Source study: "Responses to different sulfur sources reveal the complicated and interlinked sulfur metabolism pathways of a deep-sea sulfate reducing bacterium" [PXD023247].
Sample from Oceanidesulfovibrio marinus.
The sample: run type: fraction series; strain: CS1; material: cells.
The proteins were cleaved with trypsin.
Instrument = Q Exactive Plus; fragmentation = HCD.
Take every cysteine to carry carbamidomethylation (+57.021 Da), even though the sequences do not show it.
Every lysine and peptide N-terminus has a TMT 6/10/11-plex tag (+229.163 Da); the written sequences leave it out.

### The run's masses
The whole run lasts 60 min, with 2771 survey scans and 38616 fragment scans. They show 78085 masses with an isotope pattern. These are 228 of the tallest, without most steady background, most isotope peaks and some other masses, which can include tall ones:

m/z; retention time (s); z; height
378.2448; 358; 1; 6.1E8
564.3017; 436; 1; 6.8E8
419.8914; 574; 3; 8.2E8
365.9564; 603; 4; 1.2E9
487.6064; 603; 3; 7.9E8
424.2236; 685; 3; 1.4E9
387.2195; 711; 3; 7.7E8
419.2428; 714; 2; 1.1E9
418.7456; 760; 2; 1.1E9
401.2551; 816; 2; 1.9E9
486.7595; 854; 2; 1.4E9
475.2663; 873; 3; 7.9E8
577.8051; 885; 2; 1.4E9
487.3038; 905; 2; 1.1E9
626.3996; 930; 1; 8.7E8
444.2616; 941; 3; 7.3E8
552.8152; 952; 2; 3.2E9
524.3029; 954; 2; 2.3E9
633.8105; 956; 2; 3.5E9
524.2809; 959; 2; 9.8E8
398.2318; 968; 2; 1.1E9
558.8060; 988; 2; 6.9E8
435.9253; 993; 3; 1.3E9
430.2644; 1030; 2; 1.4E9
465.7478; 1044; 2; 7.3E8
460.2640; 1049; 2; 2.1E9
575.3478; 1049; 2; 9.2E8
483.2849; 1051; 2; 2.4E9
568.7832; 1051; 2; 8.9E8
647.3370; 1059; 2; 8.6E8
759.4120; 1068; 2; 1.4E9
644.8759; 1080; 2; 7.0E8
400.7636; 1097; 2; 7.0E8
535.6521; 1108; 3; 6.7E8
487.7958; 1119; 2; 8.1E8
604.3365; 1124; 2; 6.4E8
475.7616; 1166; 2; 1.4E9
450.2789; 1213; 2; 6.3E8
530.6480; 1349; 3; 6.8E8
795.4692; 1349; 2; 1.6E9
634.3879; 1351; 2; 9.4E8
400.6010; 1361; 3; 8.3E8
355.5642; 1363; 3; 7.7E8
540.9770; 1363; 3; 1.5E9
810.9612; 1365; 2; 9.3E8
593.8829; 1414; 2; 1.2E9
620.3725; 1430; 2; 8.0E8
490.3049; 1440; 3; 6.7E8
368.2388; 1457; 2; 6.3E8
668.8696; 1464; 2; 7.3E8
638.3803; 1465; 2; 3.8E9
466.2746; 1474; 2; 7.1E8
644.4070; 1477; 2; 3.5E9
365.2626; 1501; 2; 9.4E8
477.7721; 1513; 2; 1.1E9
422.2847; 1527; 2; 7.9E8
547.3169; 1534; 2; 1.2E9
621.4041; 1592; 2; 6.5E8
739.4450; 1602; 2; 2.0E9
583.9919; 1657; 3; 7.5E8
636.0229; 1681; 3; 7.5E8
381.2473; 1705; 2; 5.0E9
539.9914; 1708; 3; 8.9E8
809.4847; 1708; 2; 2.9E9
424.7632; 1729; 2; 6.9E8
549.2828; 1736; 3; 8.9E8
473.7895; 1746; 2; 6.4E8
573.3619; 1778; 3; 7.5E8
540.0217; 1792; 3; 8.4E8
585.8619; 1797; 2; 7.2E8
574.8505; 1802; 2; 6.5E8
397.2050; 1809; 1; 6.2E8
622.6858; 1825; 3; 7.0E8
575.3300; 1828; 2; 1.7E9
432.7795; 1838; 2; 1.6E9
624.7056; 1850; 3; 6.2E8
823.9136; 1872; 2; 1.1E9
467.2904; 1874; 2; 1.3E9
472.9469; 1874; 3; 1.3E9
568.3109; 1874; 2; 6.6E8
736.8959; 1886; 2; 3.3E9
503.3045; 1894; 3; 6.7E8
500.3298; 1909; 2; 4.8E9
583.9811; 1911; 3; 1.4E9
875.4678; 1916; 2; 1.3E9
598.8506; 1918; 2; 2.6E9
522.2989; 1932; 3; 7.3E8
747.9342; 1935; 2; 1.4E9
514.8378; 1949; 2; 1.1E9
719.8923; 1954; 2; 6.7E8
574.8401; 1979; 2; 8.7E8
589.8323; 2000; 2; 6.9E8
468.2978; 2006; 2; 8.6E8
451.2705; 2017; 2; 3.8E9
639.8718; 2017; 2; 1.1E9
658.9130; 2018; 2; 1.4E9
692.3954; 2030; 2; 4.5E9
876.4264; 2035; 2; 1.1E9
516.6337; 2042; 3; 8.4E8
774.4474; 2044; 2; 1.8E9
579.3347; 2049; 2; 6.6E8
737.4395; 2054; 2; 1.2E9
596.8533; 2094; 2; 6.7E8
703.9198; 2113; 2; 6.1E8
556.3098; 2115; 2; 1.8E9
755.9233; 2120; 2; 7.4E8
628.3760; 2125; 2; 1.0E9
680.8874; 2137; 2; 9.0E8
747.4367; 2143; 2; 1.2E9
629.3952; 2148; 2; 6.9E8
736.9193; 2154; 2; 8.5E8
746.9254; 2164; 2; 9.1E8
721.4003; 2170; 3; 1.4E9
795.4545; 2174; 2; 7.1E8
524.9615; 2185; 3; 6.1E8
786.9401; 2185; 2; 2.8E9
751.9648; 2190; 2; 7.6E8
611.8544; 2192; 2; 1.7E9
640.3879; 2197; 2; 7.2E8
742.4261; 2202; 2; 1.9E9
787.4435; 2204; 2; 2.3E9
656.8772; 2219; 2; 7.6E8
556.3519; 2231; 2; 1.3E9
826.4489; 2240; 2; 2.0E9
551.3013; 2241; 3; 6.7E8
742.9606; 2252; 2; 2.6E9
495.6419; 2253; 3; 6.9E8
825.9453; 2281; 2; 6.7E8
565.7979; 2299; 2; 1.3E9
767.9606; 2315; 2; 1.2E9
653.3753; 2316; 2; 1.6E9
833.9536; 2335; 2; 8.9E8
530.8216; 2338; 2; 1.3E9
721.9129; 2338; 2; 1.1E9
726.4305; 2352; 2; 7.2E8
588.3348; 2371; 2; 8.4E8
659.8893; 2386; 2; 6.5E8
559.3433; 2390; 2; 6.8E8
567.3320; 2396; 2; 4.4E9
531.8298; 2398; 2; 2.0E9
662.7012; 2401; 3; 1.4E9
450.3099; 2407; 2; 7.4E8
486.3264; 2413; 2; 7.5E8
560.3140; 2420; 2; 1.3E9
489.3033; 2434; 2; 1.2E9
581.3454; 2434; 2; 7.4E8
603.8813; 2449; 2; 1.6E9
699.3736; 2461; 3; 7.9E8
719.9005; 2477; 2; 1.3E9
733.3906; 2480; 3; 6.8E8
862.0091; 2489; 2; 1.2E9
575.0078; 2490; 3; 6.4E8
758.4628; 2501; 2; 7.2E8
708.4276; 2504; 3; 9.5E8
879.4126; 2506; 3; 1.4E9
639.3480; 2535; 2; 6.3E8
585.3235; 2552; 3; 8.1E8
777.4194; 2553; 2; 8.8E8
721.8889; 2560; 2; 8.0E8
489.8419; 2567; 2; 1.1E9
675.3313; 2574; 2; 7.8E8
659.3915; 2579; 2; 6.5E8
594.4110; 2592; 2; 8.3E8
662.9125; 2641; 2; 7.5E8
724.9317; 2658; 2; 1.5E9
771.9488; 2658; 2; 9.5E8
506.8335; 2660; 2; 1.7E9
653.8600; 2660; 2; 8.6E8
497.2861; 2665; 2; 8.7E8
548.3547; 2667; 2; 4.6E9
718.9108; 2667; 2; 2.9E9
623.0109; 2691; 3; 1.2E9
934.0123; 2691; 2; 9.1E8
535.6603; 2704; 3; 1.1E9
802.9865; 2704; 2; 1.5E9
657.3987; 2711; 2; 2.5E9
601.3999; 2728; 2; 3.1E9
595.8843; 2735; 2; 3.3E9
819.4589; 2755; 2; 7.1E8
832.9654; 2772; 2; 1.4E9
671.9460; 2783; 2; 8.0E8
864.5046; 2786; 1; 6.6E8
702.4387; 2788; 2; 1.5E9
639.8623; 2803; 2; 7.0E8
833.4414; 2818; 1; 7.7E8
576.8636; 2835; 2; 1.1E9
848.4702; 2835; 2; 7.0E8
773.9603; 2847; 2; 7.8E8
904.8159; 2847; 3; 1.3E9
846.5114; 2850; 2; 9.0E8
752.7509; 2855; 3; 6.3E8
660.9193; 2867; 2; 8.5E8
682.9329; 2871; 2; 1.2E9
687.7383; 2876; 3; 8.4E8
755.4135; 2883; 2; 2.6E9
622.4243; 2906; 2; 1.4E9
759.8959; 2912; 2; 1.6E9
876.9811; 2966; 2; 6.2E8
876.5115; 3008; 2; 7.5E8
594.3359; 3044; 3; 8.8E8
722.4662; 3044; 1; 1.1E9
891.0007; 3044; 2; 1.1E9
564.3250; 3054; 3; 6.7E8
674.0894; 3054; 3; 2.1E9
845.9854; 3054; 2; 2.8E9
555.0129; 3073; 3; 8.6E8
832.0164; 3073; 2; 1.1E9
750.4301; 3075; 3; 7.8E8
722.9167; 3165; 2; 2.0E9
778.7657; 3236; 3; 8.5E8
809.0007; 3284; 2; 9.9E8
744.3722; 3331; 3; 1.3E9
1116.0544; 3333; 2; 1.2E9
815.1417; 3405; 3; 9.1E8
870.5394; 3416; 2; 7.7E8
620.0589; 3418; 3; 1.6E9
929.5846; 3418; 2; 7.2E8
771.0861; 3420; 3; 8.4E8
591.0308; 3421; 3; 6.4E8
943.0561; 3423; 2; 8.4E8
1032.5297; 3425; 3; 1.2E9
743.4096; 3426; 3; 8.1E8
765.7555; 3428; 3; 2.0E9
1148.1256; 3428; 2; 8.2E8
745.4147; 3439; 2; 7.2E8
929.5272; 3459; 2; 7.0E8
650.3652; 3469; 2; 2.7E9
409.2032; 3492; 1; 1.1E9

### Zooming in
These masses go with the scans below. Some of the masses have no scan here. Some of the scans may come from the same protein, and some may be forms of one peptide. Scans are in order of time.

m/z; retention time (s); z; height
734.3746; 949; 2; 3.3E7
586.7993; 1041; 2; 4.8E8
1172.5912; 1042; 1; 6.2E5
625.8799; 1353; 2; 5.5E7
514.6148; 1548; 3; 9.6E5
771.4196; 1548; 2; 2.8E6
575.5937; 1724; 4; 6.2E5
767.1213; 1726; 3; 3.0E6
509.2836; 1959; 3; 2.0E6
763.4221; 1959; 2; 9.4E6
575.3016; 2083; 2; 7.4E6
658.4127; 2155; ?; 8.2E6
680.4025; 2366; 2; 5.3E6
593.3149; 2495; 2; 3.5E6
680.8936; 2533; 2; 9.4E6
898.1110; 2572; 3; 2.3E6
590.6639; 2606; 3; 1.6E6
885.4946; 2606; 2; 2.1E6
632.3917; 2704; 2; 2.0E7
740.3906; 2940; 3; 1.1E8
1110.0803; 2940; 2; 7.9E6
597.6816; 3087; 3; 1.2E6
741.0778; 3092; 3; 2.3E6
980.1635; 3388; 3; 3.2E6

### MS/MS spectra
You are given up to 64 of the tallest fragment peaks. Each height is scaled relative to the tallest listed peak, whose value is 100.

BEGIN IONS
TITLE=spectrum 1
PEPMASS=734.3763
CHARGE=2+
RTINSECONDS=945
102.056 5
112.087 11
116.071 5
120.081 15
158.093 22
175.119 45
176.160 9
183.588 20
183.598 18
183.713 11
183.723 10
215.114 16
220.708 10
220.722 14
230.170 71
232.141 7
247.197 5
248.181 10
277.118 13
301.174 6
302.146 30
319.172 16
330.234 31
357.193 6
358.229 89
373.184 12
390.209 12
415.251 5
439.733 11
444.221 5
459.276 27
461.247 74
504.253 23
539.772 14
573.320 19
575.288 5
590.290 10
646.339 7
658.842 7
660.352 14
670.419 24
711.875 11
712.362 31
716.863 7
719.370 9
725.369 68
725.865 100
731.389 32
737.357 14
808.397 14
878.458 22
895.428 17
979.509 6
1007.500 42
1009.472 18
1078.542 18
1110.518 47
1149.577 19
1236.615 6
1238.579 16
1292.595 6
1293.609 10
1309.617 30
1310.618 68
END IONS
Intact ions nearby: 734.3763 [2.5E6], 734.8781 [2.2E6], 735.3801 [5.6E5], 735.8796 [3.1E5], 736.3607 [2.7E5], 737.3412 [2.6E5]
Assignment: QTNSAFEAASGR
Assignment confidence: 99%
Source protein: histidine kinase (E8L03_18350, A0ABX6NJB0)
Assignments: [(175.119, "y1"), (232.141, "y2"), (319.172, "y3"), (390.209, "y4"), (461.247, "y5"), (590.290, "y6"), (737.357, "y7"), (808.397, "y8"), (895.428, "y9"), (1009.472, "y10"), (1110.518, "y11"), (358.229, "b1"), (459.276, "b2"), (573.320, "b3"), (660.352, "b4"), (731.389, "b5"), (878.458, "b6"), (1007.500, "b7"), (1078.542, "b8"), (1149.577, "b9"), (1236.615, "b10"), (158.093, "y1-NH3"), (215.114, "y2-NH3"), (302.146, "y3-NH3"), (373.184, "y4-NH3"), (444.221, "y5-NH3"), (330.234, "a1"), (979.509, "a7"), (725.369, "parent-H2O²⁺"), (725.865, "parent-NH3²⁺"), (277.118, "internal-FE"), (102.056, "E immonium"), (112.087, "R-NH3 immonium"), (120.081, "F immonium"), (230.170, "whole tag")]

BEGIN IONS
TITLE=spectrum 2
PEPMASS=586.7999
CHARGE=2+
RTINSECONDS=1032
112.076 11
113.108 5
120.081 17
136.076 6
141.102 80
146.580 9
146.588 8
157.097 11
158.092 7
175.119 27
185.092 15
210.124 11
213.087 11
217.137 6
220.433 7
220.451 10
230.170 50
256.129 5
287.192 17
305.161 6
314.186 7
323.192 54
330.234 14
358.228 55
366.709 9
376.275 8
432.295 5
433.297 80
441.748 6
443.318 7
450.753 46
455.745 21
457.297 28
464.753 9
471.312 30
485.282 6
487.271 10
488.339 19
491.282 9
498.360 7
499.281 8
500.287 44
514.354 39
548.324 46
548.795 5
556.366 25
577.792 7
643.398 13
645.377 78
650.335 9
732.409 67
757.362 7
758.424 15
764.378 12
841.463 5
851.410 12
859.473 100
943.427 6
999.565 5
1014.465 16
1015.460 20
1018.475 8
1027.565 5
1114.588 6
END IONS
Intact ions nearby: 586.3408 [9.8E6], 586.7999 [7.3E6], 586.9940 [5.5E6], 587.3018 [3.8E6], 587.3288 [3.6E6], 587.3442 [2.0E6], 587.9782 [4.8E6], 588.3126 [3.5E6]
Assignment: GEAYNSFR
Assignment confidence: 90%
Source protein: PEGA domain-containing protein (E8L03_03875, A0ABX6NKT9)
Assignments: [(175.119, "y1"), (757.362, "y6"), (287.192, "b1"), (487.271, "b3"), (650.335, "b4"), (764.378, "b5"), (851.410, "b6"), (158.092, "y1-NH3"), (305.161, "y2-NH3"), (577.792, "parent-H2O²⁺"), (120.081, "F immonium"), (136.076, "Y immonium"), (230.170, "whole tag")]

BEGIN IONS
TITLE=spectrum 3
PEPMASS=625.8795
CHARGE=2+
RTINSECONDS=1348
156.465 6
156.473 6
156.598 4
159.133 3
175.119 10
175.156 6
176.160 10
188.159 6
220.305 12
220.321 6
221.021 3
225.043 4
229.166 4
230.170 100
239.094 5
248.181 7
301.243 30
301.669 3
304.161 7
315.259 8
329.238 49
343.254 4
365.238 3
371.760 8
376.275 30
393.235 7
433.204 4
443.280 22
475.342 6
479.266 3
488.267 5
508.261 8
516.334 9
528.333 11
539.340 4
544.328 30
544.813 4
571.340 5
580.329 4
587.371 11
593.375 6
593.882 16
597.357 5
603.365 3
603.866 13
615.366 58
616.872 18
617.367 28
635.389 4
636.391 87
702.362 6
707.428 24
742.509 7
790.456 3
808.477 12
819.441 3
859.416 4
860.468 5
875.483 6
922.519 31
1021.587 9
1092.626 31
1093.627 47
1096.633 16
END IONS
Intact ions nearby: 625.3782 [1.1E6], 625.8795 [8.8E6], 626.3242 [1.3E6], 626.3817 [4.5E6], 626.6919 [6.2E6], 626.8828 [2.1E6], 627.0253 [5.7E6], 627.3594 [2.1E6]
Assignment: VNTAPYK
Assignment confidence: 99%
Source protein: PEGA domain-containing protein (E8L03_03875, A0ABX6NKT9)
Assignments: [(376.275, "y1"), (539.340, "y2"), (636.391, "y3"), (707.428, "y4"), (808.477, "y5"), (922.519, "y6"), (329.238, "b1"), (443.280, "b2"), (544.328, "b3"), (615.366, "b4"), (875.483, "b6"), (597.357, "b4-H2O"), (301.243, "a1"), (516.334, "a3"), (587.371, "a4"), (616.872, "parent-H2O²⁺"), (617.367, "parent-NH3²⁺"), (230.170, "whole tag")]

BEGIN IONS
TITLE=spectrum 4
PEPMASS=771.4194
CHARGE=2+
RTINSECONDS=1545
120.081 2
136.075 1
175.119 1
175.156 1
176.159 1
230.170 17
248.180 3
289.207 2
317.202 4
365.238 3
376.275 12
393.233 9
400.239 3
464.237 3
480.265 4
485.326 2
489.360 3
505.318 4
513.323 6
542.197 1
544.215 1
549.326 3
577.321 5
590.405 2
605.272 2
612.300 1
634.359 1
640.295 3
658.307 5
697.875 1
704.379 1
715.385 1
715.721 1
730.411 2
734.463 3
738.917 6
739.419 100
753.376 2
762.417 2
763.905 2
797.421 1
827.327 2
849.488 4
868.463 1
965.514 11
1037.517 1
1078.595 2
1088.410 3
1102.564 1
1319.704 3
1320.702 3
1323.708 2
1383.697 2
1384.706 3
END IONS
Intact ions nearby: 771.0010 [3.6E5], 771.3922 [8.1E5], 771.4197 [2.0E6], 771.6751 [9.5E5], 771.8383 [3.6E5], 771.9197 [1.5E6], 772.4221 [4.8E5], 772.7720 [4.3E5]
Assignment: SM[Oxidation]LPAYEEK
Assignment confidence: 99%
Source protein: histidine kinase (DQK91_11660, A0A6P1ZGB9)
Assignments: [(376.275, "y1"), (505.318, "y2"), (634.359, "y3"), (797.421, "y4"), (868.463, "y5"), (965.514, "y6"), (1078.595, "y7"), (317.202, "b1"), (464.237, "b2"), (577.321, "b3"), (1037.517, "b7"), (400.239, "b2-CH4SO"), (513.323, "b3-CH4SO"), (1102.564, "b8-CH4SO"), (289.207, "a1"), (549.326, "a3"), (739.419, "parent-CH4SO²⁺"), (762.417, "parent-H2O²⁺"), (136.075, "Y immonium"), (230.170, "whole tag")]

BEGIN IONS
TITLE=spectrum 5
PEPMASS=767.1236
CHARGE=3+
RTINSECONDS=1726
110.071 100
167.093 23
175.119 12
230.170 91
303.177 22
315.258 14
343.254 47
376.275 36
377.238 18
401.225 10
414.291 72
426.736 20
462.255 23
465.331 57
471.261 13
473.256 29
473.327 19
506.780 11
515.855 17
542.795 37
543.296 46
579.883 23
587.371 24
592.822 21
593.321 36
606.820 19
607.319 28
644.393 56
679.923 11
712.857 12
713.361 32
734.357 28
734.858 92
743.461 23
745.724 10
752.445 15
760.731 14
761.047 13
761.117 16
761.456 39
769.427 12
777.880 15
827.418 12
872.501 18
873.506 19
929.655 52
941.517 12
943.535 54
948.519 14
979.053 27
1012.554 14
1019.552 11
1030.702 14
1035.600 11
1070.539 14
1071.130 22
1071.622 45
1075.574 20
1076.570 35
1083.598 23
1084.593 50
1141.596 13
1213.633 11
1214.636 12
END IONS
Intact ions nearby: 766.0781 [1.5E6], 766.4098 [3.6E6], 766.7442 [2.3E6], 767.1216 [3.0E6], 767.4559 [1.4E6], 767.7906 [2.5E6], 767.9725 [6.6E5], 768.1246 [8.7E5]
Assignment: LAPEETAAEQTPVKK
Assignment confidence: 99%
Source protein: PEGA domain-containing protein (E8L03_03875, A0ABX6NKT9)
Assignments: [(376.275, "y1"), (929.655, "y4"), (465.331, "y4²⁺"), (1030.702, "y5"), (515.855, "y5²⁺"), (579.883, "y6²⁺"), (679.923, "y8²⁺"), (943.535, "y13²⁺"), (979.053, "y14²⁺"), (343.254, "b1"), (414.291, "b2"), (769.427, "b5"), (941.517, "b7"), (1012.554, "b8"), (1141.596, "b9"), (315.258, "a1"), (761.117, "parent-H2O³⁺"), (230.170, "whole tag"), (761.456, "parent-H2O³⁺ iso1")]

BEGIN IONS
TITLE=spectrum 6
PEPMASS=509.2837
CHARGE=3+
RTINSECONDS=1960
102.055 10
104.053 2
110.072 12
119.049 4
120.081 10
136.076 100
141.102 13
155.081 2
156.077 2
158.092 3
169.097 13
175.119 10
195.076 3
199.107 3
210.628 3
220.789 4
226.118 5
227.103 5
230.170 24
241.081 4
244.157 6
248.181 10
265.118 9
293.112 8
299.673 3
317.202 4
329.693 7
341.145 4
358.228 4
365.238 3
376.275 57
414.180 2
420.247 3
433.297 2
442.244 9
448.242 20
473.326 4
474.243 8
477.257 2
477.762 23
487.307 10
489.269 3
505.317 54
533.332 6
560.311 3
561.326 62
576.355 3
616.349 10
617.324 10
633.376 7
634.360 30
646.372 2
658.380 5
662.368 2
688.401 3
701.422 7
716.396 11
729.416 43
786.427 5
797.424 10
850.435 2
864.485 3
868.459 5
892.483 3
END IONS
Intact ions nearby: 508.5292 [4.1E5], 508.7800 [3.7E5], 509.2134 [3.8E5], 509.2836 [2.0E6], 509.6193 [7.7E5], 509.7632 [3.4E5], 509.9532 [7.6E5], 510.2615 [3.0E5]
Relative to scan 4, the neutral mass is about 15.99 Da lighter. Recurring here: scan 4's b1, y1, y2, y3, y4 and y5. Moved by the same mass: scan 4's b2 to 448.242, b3 to 561.326.
Assignment: SMLPAYEEK
Assignment confidence: 99%
Source protein: histidine kinase (DQK91_11660, A0A6P1ZGB9)
Assignments: [(376.275, "y1"), (505.317, "y2"), (634.360, "y3"), (797.424, "y4"), (868.459, "y5"), (317.202, "b1"), (448.242, "b2"), (561.326, "b3"), (658.380, "b4"), (729.416, "b5"), (892.483, "b6"), (487.307, "y2-H2O"), (244.157, "y2-H2O²⁺"), (616.349, "y3-H2O"), (420.247, "a2"), (533.332, "a3"), (701.422, "a5"), (864.485, "a6"), (141.102, "internal-PA-CO"), (169.097, "internal-PA"), (265.118, "internal-YE-CO"), (293.112, "internal-YE"), (102.055, "E immonium"), (104.053, "M immonium"), (136.076, "Y immonium"), (230.170, "whole tag")]

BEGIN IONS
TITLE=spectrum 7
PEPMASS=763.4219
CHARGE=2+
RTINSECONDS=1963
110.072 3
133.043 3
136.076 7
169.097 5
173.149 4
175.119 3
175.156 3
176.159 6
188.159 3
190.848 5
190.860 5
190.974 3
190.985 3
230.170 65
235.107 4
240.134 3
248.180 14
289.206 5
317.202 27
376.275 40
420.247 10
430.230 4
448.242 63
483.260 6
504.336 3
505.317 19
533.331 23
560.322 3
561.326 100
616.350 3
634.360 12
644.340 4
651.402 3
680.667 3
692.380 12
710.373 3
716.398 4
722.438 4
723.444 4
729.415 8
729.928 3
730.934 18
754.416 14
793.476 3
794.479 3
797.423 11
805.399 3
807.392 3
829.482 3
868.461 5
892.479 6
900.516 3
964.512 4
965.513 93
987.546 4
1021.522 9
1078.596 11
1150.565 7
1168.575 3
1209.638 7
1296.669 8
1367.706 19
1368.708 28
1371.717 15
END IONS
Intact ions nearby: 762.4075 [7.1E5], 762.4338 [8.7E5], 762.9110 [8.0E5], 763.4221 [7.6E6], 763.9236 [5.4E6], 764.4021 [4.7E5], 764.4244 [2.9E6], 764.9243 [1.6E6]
The same neutral mass as scan 6, in a different charge state and at about the same time. The peaks in common include scan 6's b3, b5, b6, y1, y2, y3, y4 and y5.
Assignment: SMLPAYEEK
Assignment confidence: 99%
Source protein: histidine kinase (DQK91_11660, A0A6P1ZGB9)
Assignments: [(376.275, "y1"), (505.317, "y2"), (634.360, "y3"), (797.423, "y4"), (868.461, "y5"), (965.513, "y6"), (483.260, "y6²⁺"), (1078.596, "y7"), (1209.638, "y8"), (317.202, "b1"), (448.242, "b2"), (561.326, "b3"), (729.415, "b5"), (892.479, "b6"), (1021.522, "b7"), (1150.565, "b8"), (616.350, "y3-H2O"), (430.230, "b2-H2O"), (289.206, "a1"), (420.247, "a2"), (533.331, "a3"), (754.416, "parent-H2O²⁺"), (169.097, "internal-PA"), (235.107, "internal-AY"), (136.076, "Y immonium"), (230.170, "whole tag")]

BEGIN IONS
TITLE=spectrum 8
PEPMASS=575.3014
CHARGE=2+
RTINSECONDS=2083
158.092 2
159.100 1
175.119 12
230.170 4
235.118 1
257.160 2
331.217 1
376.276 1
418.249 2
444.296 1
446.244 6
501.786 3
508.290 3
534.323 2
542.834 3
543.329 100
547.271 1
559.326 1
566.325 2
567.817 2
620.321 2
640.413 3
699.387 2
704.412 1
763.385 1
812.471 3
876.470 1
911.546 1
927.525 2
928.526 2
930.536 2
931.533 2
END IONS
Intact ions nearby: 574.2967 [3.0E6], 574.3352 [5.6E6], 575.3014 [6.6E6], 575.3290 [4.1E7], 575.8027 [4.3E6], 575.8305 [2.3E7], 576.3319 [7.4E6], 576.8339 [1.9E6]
Assignment: MGEWLER
Assignment confidence: 90%
Source protein: histidine kinase (E8L03_18350, A0ABX6NJB0)
Assignments: [(175.119, "y1"), (547.271, "b3"), (158.092, "y1-NH3"), (230.170, "whole tag")]
Further peaks fit a co-eluting peptide: TDLM[Oxidation]GLVR, charge 2, m/z 575.33; its peaks: y4 444.296, b2 446.244, b3 559.326, y6 704.412, b5 763.385, b6 876.470

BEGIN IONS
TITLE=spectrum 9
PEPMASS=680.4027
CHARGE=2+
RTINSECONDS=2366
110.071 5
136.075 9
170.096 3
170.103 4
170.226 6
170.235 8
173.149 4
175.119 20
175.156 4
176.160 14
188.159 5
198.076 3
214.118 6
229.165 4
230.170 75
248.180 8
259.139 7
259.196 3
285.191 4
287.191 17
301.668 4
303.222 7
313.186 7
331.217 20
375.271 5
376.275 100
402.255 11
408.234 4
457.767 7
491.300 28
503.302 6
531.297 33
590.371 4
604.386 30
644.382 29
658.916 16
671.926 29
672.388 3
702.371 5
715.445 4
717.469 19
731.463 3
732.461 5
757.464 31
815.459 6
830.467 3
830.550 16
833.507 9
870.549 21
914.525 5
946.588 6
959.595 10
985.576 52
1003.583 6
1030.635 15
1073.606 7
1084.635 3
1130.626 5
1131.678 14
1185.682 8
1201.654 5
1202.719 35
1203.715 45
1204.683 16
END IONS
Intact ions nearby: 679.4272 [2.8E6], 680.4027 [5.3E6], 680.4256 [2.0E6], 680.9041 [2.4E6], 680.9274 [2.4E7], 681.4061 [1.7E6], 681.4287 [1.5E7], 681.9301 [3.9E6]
Assignment: GPFNGIVAVTR
Assignment confidence: 99%
Source protein: Xanthine phosphoribosyltransferase (DQK91_01570, A0A6P1ZLF6)
Assignments: [(175.119, "y1"), (715.445, "y7"), (1073.606, "y10"), (287.191, "b1"), (702.371, "b5"), (815.459, "b6"), (914.525, "b7"), (1084.635, "b9"), (1185.682, "b10"), (259.139, "y2-NH3"), (259.196, "a1"), (230.170, "whole tag")]
Further peaks fit a co-eluting peptide: TAELLIDK, charge 2, m/z 680.93; its peaks: y1 376.275, b2 402.255, y2 491.300, b3 531.297, y3 604.386, b4 644.382, y4 717.469, b5 757.464, y5 830.550, b6 870.549, y6 959.595, b7 985.576, y7 1030.635

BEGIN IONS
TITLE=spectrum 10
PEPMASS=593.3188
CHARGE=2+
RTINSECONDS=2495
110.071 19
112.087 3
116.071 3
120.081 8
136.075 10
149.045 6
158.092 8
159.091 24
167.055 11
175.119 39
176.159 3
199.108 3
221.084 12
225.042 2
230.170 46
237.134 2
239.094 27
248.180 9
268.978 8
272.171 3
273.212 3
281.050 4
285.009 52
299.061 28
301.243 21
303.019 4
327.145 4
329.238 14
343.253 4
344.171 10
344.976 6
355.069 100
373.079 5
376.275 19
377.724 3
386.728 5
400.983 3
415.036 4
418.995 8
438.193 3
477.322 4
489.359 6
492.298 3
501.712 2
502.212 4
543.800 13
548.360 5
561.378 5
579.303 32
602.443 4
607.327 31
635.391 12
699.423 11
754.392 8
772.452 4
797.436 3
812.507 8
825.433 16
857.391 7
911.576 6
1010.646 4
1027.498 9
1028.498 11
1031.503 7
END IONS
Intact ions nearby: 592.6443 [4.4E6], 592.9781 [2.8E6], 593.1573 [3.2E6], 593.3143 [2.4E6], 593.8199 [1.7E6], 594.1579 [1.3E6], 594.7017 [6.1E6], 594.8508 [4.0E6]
Assignment: VYDFAWR
Assignment confidence: 99%
Source protein: Transcriptional repressor (E8L03_18540, A0ABX6NJL5)
Assignments: [(175.119, "y1"), (579.303, "y4"), (857.391, "y6"), (329.238, "b1"), (492.298, "b2"), (607.327, "b3"), (754.392, "b4"), (825.433, "b5"), (158.092, "y1-NH3"), (344.171, "y2-NH3"), (301.243, "a1"), (797.436, "a5"), (112.087, "R-NH3 immonium"), (120.081, "F immonium"), (136.075, "Y immonium"), (159.091, "W immonium"), (230.170, "whole tag")]

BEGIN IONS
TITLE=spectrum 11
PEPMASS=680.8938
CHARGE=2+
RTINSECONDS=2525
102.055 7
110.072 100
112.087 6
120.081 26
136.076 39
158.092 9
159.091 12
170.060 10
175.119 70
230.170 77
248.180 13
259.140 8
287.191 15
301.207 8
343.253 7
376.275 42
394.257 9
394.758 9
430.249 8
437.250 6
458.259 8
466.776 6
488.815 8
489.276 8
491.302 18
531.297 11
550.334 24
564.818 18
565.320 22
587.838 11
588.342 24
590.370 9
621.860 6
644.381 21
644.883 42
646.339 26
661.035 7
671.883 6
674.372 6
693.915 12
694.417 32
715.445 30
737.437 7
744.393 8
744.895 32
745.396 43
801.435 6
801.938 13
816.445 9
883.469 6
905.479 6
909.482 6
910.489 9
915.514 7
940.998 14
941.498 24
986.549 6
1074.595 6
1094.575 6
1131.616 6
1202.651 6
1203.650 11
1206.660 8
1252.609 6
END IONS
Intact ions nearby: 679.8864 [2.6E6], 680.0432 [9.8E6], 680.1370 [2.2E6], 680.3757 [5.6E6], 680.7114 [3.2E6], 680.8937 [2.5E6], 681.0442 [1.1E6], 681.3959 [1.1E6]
Relative to scan 9, the neutral mass is about 0.98 Da heavier. The peaks in common include that scan's b1, y1 and y7. Moved by the same mass: that scan's b6 to 816.445, b7 to 915.514, y10 to 1074.595.
Assignment: GPFN[Deamidated]GIVAVTR
Assignment confidence: 98%
Source protein: Xanthine phosphoribosyltransferase (DQK91_01570, A0A6P1ZLF6)
Assignments: [(175.119, "y1"), (715.445, "y7"), (489.276, "y9²⁺"), (1074.595, "y10"), (287.191, "b1"), (646.339, "b4"), (816.445, "b6"), (915.514, "b7"), (986.549, "b8"), (158.092, "y1-NH3"), (259.140, "y2-NH3"), (671.883, "parent-H2O²⁺"), (112.087, "R-NH3 immonium"), (120.081, "F immonium"), (230.170, "whole tag")]

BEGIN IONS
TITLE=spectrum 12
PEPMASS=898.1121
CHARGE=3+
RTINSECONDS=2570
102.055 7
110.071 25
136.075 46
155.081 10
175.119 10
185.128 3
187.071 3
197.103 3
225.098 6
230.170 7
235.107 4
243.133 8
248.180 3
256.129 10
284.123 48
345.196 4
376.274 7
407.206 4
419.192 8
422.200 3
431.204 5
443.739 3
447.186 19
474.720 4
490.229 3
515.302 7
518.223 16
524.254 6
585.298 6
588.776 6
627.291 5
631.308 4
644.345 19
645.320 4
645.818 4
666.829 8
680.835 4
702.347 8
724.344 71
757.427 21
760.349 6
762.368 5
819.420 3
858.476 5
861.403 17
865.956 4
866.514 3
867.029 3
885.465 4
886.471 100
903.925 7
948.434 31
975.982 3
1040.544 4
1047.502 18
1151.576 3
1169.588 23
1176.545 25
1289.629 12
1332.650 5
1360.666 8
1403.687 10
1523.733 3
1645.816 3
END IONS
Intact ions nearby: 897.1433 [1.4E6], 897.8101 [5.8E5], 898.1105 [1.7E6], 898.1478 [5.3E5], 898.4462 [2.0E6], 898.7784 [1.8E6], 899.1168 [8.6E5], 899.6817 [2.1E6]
Assignment: DGIELEPGEYAIEVSHPGYMTR
Assignment confidence: 99%
Source protein: PEGA domain-containing protein (E8L03_03875, A0ABX6NKT9)
Assignments: [(175.119, "y1"), (407.206, "y3"), (627.291, "y5"), (724.344, "y6"), (861.403, "y7"), (431.204, "y7²⁺"), (948.434, "y8"), (474.720, "y8²⁺"), (1047.502, "y9"), (524.254, "y9²⁺"), (1176.545, "y10"), (588.776, "y10²⁺"), (1289.629, "y11"), (645.320, "y11²⁺"), (1360.666, "y12"), (680.835, "y12²⁺"), (1523.733, "y13"), (762.368, "y13²⁺"), (903.925, "y16²⁺"), (345.196, "b1"), (515.302, "b3"), (644.345, "b4"), (757.427, "b5"), (886.471, "b6"), (1040.544, "b8"), (1169.588, "b9"), (1332.650, "b10"), (1403.687, "b11"), (1645.816, "b13"), (422.200, "y7-H2O²⁺"), (1151.576, "b9-H2O"), (975.982, "b16-H2O²⁺"), (858.476, "a6"), (155.081, "internal-PG"), (185.128, "internal-AI"), (187.071, "internal-GE"), (197.103, "internal-SH-CO"), (225.098, "internal-SH"), (235.107, "internal-YA"), (243.133, "internal-IE"), (284.123, "internal-EPG"), (447.186, "internal-PGEY"), (518.223, "internal-PGEYA"), (631.308, "internal-PGEYAI"), (102.055, "E immonium"), (110.071, "H immonium"), (136.075, "Y immonium"), (230.170, "whole tag"), (645.818, "y11²⁺ iso1")]

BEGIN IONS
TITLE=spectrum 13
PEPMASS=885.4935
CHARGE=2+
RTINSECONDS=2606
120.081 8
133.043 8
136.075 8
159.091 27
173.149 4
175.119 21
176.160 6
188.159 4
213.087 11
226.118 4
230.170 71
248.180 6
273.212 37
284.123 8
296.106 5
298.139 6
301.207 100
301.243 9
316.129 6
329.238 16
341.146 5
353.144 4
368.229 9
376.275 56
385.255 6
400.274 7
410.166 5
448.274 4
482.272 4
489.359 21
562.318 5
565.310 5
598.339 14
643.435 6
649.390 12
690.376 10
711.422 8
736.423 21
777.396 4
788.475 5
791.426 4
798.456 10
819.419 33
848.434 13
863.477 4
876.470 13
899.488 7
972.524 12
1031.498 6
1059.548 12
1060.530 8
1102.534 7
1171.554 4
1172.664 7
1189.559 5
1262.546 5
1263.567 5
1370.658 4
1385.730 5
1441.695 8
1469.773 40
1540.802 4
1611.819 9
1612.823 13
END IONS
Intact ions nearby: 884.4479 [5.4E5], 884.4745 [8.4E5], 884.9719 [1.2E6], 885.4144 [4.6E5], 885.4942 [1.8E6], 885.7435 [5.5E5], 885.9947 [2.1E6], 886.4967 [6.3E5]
Assignment: APAELSPQTFNPLR
Assignment confidence: 90%
Source protein: DUF362 domain-containing protein (E8L03_14505, A0ABX6NHE7)
Assignments: [(175.119, "y1"), (385.255, "y3"), (972.524, "y8"), (1059.548, "y9"), (1469.773, "y13"), (301.207, "b1"), (598.339, "b4"), (711.422, "b5"), (798.456, "b6"), (1385.730, "b11"), (368.229, "y3-NH3"), (482.272, "y4-NH3"), (273.212, "a1"), (298.139, "internal-PAE"), (120.081, "F immonium"), (230.170, "whole tag")]

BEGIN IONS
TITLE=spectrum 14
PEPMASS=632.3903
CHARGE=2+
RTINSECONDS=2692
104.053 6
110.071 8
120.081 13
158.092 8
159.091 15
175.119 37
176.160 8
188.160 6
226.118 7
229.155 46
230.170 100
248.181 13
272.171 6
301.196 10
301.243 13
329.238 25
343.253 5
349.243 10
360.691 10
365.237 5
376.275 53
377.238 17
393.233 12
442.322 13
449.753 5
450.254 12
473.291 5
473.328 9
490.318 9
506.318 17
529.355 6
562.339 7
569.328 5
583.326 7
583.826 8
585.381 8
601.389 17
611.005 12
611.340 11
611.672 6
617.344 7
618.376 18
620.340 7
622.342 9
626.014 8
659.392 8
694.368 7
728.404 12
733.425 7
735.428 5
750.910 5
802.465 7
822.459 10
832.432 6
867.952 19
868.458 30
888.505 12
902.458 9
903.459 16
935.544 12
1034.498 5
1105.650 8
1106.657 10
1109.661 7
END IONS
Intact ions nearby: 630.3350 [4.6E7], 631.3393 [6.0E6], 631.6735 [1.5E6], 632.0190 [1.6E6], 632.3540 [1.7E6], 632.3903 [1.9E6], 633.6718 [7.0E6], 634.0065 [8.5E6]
Assignment: VLSLMDK
Assignment confidence: 99%
Source protein: Glycosyltransferase family 9 protein (E8L03_13900, A0ABX6NJQ9)
Assignments: [(376.275, "y1"), (622.342, "y3"), (735.428, "y4"), (822.459, "y5"), (935.544, "y6"), (329.238, "b1"), (442.322, "b2"), (529.355, "b3"), (888.505, "b6"), (473.291, "y2-H2O"), (301.243, "a1"), (104.053, "M immonium"), (230.170, "whole tag")]

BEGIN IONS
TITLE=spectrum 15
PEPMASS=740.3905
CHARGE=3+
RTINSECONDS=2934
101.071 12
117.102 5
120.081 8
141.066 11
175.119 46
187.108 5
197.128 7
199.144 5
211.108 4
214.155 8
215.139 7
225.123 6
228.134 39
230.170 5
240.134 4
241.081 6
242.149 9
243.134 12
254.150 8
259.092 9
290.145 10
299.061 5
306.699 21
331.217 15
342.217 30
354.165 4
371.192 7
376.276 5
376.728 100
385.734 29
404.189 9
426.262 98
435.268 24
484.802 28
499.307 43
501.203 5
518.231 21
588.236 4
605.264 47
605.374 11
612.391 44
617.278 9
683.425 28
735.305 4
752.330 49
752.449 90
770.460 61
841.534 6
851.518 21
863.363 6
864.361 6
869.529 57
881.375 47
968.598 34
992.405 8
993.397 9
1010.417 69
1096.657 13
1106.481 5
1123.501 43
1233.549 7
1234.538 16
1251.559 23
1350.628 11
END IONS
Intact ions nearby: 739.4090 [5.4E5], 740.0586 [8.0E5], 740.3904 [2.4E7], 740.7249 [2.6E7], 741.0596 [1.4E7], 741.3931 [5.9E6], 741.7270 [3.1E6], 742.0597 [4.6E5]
Assignment: TPAIASVVQLEEFSNNDR
Assignment confidence: 99%
Source protein: PEGA domain-containing protein (E8L03_03875, A0ABX6NKT9)
Assignments: [(175.119, "y1"), (290.145, "y2"), (404.189, "y3"), (518.231, "y4"), (605.264, "y5"), (752.330, "y6"), (881.375, "y7"), (1010.417, "y8"), (1123.501, "y9"), (1251.559, "y10"), (1350.628, "y11"), (331.217, "b1"), (499.307, "b3"), (612.391, "b4"), (683.425, "b5"), (770.460, "b6"), (869.529, "b7"), (968.598, "b8"), (1096.657, "b9"), (501.203, "y4-NH3"), (588.236, "y5-NH3"), (735.305, "y6-NH3"), (863.363, "y7-H2O"), (992.405, "y8-H2O"), (993.397, "y8-NH3"), (1106.481, "y9-NH3"), (1233.549, "y10-H2O"), (1234.538, "y10-NH3"), (617.278, "y10-H2O²⁺"), (752.449, "b6-H2O"), (851.518, "b7-H2O"), (841.534, "a7"), (187.108, "internal-SV"), (199.144, "internal-VV"), (214.155, "internal-QL-CO"), (215.139, "internal-LE-CO"), (225.123, "internal-LE-H2O"), (228.134, "internal-VQ"), (241.081, "internal-EE-H2O"), (242.149, "internal-QL"), (243.134, "internal-LE"), (259.092, "internal-EE"), (371.192, "internal-QLE"), (101.071, "Q immonium"), (120.081, "F immonium"), (230.170, "whole tag"), (864.361, "y7-H2O iso1")]

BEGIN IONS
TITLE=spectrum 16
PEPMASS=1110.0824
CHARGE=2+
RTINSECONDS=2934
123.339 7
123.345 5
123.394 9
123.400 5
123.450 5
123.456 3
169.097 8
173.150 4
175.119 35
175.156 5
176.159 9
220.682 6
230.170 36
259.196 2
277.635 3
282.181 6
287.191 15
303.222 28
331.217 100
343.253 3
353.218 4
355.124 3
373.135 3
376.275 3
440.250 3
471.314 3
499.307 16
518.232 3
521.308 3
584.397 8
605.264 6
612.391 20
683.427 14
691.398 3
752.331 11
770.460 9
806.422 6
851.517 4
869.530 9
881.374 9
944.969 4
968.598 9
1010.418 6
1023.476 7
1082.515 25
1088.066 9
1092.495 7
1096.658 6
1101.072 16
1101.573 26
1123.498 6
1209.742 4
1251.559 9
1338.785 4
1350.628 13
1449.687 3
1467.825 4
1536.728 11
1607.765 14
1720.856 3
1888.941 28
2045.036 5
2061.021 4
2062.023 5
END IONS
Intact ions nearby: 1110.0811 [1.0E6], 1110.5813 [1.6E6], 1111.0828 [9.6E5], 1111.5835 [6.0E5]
The same neutral mass as scan 15, at another charge and at about the same time. Recurring here: that scan's y4, y5, y6, y7, y8, y9, y10 and y11.
Assignment: TPAIASVVQLEEFSNNDR
Assignment confidence: 99%
Source protein: PEGA domain-containing protein (E8L03_03875, A0ABX6NKT9)
Assignments: [(175.119, "y1"), (518.232, "y4"), (605.264, "y5"), (752.331, "y6"), (881.374, "y7"), (1010.418, "y8"), (1123.498, "y9"), (1251.559, "y10"), (1350.628, "y11"), (1449.687, "y12"), (1536.728, "y13"), (1607.765, "y14"), (1720.856, "y15"), (1888.941, "y17"), (944.969, "y17²⁺"), (331.217, "b1"), (499.307, "b3"), (612.391, "b4"), (683.427, "b5"), (770.460, "b6"), (869.530, "b7"), (968.598, "b8"), (1096.658, "b9"), (1209.742, "b10"), (1338.785, "b11"), (1467.825, "b12"), (2045.036, "b17"), (851.517, "b7-H2O"), (303.222, "a1"), (471.314, "a3"), (584.397, "a4"), (1101.072, "parent-H2O²⁺"), (1101.573, "parent-NH3²⁺"), (169.097, "internal-PA"), (282.181, "internal-PAI"), (353.218, "internal-PAIA"), (440.250, "internal-PAIAS"), (230.170, "whole tag")]

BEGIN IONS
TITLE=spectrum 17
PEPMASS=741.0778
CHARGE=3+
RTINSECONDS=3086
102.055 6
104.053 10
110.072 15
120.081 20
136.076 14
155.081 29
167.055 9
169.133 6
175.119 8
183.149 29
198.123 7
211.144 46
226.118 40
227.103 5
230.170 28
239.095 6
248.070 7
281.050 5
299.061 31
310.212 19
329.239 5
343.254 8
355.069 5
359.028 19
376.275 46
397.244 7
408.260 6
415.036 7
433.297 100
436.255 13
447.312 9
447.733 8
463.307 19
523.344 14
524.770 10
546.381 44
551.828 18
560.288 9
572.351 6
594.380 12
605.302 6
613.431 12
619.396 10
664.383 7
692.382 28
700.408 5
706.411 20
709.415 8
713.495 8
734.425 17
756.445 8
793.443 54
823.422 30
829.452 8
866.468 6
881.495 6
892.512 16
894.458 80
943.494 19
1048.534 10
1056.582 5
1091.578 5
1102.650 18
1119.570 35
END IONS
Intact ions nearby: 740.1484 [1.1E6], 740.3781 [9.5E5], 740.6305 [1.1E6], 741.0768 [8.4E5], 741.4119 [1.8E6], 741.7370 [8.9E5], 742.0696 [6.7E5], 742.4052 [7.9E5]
Assignment: LYADMAPGAPLVSCIGK
Assignment confidence: 99%
Source protein: Glycosyltransferase family 9 protein (E8L03_13900, A0ABX6NJQ9)
Assignments: [(376.275, "y1"), (433.297, "y2"), (546.381, "y3"), (706.411, "y4"), (793.443, "y5"), (892.512, "y6"), (1102.650, "y8"), (551.828, "y8²⁺"), (664.383, "y11²⁺"), (343.254, "b1"), (692.382, "b4"), (823.422, "b5"), (894.458, "b6"), (1048.534, "b8"), (1119.570, "b9"), (866.468, "a6"), (1091.578, "a9"), (155.081, "internal-PG"), (183.149, "internal-PL-CO"), (211.144, "internal-PL"), (226.118, "internal-APG"), (248.070, "internal-SC"), (310.212, "internal-PLV"), (397.244, "internal-PLVS"), (436.255, "internal-PGAPL"), (104.053, "M immonium"), (136.076, "Y immonium"), (230.170, "whole tag")]

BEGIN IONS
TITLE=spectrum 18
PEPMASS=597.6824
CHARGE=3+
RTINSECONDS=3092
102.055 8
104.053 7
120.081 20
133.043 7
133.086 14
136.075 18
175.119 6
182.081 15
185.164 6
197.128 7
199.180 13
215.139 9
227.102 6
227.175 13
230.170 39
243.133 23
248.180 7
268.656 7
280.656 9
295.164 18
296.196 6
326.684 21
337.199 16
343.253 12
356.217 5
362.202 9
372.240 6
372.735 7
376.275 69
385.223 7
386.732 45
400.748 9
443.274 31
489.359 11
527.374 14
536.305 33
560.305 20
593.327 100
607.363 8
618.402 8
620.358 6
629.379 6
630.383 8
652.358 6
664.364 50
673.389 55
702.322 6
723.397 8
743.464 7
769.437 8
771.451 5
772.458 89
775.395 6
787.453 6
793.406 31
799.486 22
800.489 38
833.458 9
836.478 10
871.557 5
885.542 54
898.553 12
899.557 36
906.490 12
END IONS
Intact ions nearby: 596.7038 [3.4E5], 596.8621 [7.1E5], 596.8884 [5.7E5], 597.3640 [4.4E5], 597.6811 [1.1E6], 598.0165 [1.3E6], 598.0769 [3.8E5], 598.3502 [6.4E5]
Assignment: AVCLVLLEAGCK
Assignment confidence: 99%
Source protein: DUF362 domain-containing protein (E8L03_14505, A0ABX6NHE7)
Assignments: [(376.275, "y1"), (536.305, "y2"), (268.656, "y2²⁺"), (593.327, "y3"), (664.364, "y4"), (793.406, "y5"), (906.490, "y6"), (560.305, "b3"), (673.389, "b4"), (772.458, "b5"), (885.542, "b6"), (775.395, "y5-H2O"), (607.363, "y9-H2O²⁺"), (199.180, "internal-LL-CO"), (215.139, "internal-LE-CO"), (227.175, "internal-LL"), (243.133, "internal-LE"), (356.217, "internal-LLE"), (102.055, "E immonium"), (133.043, "C(cam) immonium"), (230.170, "whole tag")]

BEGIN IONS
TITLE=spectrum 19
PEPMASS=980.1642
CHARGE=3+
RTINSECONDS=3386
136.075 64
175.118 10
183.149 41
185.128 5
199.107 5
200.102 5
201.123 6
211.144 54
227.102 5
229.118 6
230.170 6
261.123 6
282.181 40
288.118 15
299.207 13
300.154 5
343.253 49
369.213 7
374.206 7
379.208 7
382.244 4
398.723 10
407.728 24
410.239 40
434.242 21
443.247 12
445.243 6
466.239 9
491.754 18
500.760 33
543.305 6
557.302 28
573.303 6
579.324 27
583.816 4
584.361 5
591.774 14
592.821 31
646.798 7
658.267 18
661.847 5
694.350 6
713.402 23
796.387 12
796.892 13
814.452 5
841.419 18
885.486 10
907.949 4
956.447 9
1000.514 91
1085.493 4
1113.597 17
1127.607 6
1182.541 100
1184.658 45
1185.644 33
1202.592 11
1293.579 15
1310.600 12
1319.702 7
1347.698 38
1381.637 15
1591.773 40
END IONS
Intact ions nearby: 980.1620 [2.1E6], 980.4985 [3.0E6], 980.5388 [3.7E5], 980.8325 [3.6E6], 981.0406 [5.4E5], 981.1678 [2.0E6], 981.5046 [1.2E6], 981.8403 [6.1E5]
Assignment: LPGSETADIAYPLAQPEDFDLSGFR
Assignment confidence: 99%
Source protein: DUF362 domain-containing protein (E8L03_14505, A0ABX6NHE7)
Assignments: [(175.118, "y1"), (379.208, "y3"), (466.239, "y4"), (579.324, "y5"), (694.350, "y6"), (841.419, "y7"), (956.447, "y8"), (1085.493, "y9"), (1182.541, "y10"), (591.774, "y10²⁺"), (1310.600, "y11"), (1381.637, "y12"), (1591.773, "y14"), (796.387, "y14²⁺"), (343.253, "b1"), (584.361, "b4"), (713.402, "b5"), (814.452, "b6"), (885.486, "b7"), (1000.514, "b8"), (1113.597, "b9"), (1347.698, "b11"), (1293.579, "y11-NH3"), (646.798, "y11-H2O²⁺"), (1319.702, "a11"), (183.149, "internal-PL-CO"), (185.128, "internal-IA"), (199.107, "internal-PE-CO"), (200.102, "internal-AQ"), (201.123, "internal-LS"), (211.144, "internal-PL"), (227.102, "internal-PE"), (229.118, "internal-DI"), (261.123, "internal-YP"), (282.181, "internal-PLA"), (288.118, "internal-TAD"), (300.154, "internal-ADI"), (374.206, "internal-YPL"), (410.239, "internal-PLAQ"), (445.243, "internal-IAYP"), (136.075, "Y immonium"), (230.170, "whole tag"), (796.892, "y14²⁺ iso1")]

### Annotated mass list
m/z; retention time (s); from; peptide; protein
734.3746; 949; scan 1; QTNSAFEAASGR; histidine kinase (A0ABX6NJB0)
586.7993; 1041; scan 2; GEAYNSFR; PEGA domain-containing protein (A0ABX6NKT9)
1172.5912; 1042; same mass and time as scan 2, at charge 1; GEAYNSFR; PEGA domain-containing protein (A0ABX6NKT9)
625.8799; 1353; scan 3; VNTAPYK; PEGA domain-containing protein (A0ABX6NKT9)
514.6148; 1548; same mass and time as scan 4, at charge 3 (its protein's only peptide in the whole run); SM[Oxidation]LPAYEEK; histidine kinase (A0A6P1ZGB9) (rests on one peptide)
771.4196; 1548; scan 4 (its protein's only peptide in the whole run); SM[Oxidation]LPAYEEK; histidine kinase (A0A6P1ZGB9) (rests on one peptide)
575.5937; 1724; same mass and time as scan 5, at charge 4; LAPEETAAEQTPVKK; PEGA domain-containing protein (A0ABX6NKT9)
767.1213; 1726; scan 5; LAPEETAAEQTPVKK; PEGA domain-containing protein (A0ABX6NKT9)
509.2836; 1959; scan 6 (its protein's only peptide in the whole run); SMLPAYEEK; histidine kinase (A0A6P1ZGB9) (rests on one peptide)
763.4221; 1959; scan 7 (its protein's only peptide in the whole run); SMLPAYEEK; histidine kinase (A0A6P1ZGB9) (rests on one peptide)
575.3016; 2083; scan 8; MGEWLER; histidine kinase (A0ABX6NJB0)
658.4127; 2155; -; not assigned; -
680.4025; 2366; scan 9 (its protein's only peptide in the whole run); GPFNGIVAVTR; Xanthine phosphoribosyltransferase (A0A6P1ZLF6) (rests on one peptide)
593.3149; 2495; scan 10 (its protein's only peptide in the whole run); VYDFAWR; Transcriptional repressor (A0ABX6NJL5) (rests on one peptide)
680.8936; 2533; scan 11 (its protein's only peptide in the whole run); GPFN[Deamidated]GIVAVTR; Xanthine phosphoribosyltransferase (A0A6P1ZLF6) (rests on one peptide)
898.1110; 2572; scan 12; DGIELEPGEYAIEVSHPGYMTR; PEGA domain-containing protein (A0ABX6NKT9)
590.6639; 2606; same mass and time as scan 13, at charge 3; APAELSPQTFNPLR; DUF362 domain-containing protein (A0ABX6NHE7)
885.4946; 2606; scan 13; APAELSPQTFNPLR; DUF362 domain-containing protein (A0ABX6NHE7)
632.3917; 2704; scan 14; VLSLMDK; Glycosyltransferase family 9 protein (A0ABX6NJQ9)
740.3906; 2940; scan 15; TPAIASVVQLEEFSNNDR; PEGA domain-containing protein (A0ABX6NKT9)
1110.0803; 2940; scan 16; TPAIASVVQLEEFSNNDR; PEGA domain-containing protein (A0ABX6NKT9)
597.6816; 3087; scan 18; AVCLVLLEAGCK; DUF362 domain-containing protein (A0ABX6NHE7)
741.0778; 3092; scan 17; LYADMAPGAPLVSCIGK; Glycosyltransferase family 9 protein (A0ABX6NJQ9)
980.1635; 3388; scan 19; LPGSETADIAYPLAQPEDFDLSGFR; DUF362 domain-containing protein (A0ABX6NHE7)

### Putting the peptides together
- Scans 1 and 8: 2 peptides of histidine kinase (E8L03_18350, A0ABX6NJB0). These scans cover residues 306-317 and 967-973 of its 983 residues.
- Scans 2, 3, 5, 12, 15 and 16: 5 peptides of PEGA domain-containing protein (E8L03_03875, A0ABX6NKT9). These scans cover residues 87-108, 126-158, 229-236 and 293-299 of its 327 residues.
- Scans 13, 18 and 19: 3 peptides of DUF362 domain-containing protein (E8L03_14505, A0ABX6NHE7). These scans cover residues 70-81 and 261-299 of its 313 residues.
- Scans 14 and 17: 2 peptides of Glycosyltransferase family 9 protein (E8L03_13900, A0ABX6NJQ9). These scans cover residues 60-66 and 253-269 of its 545 residues.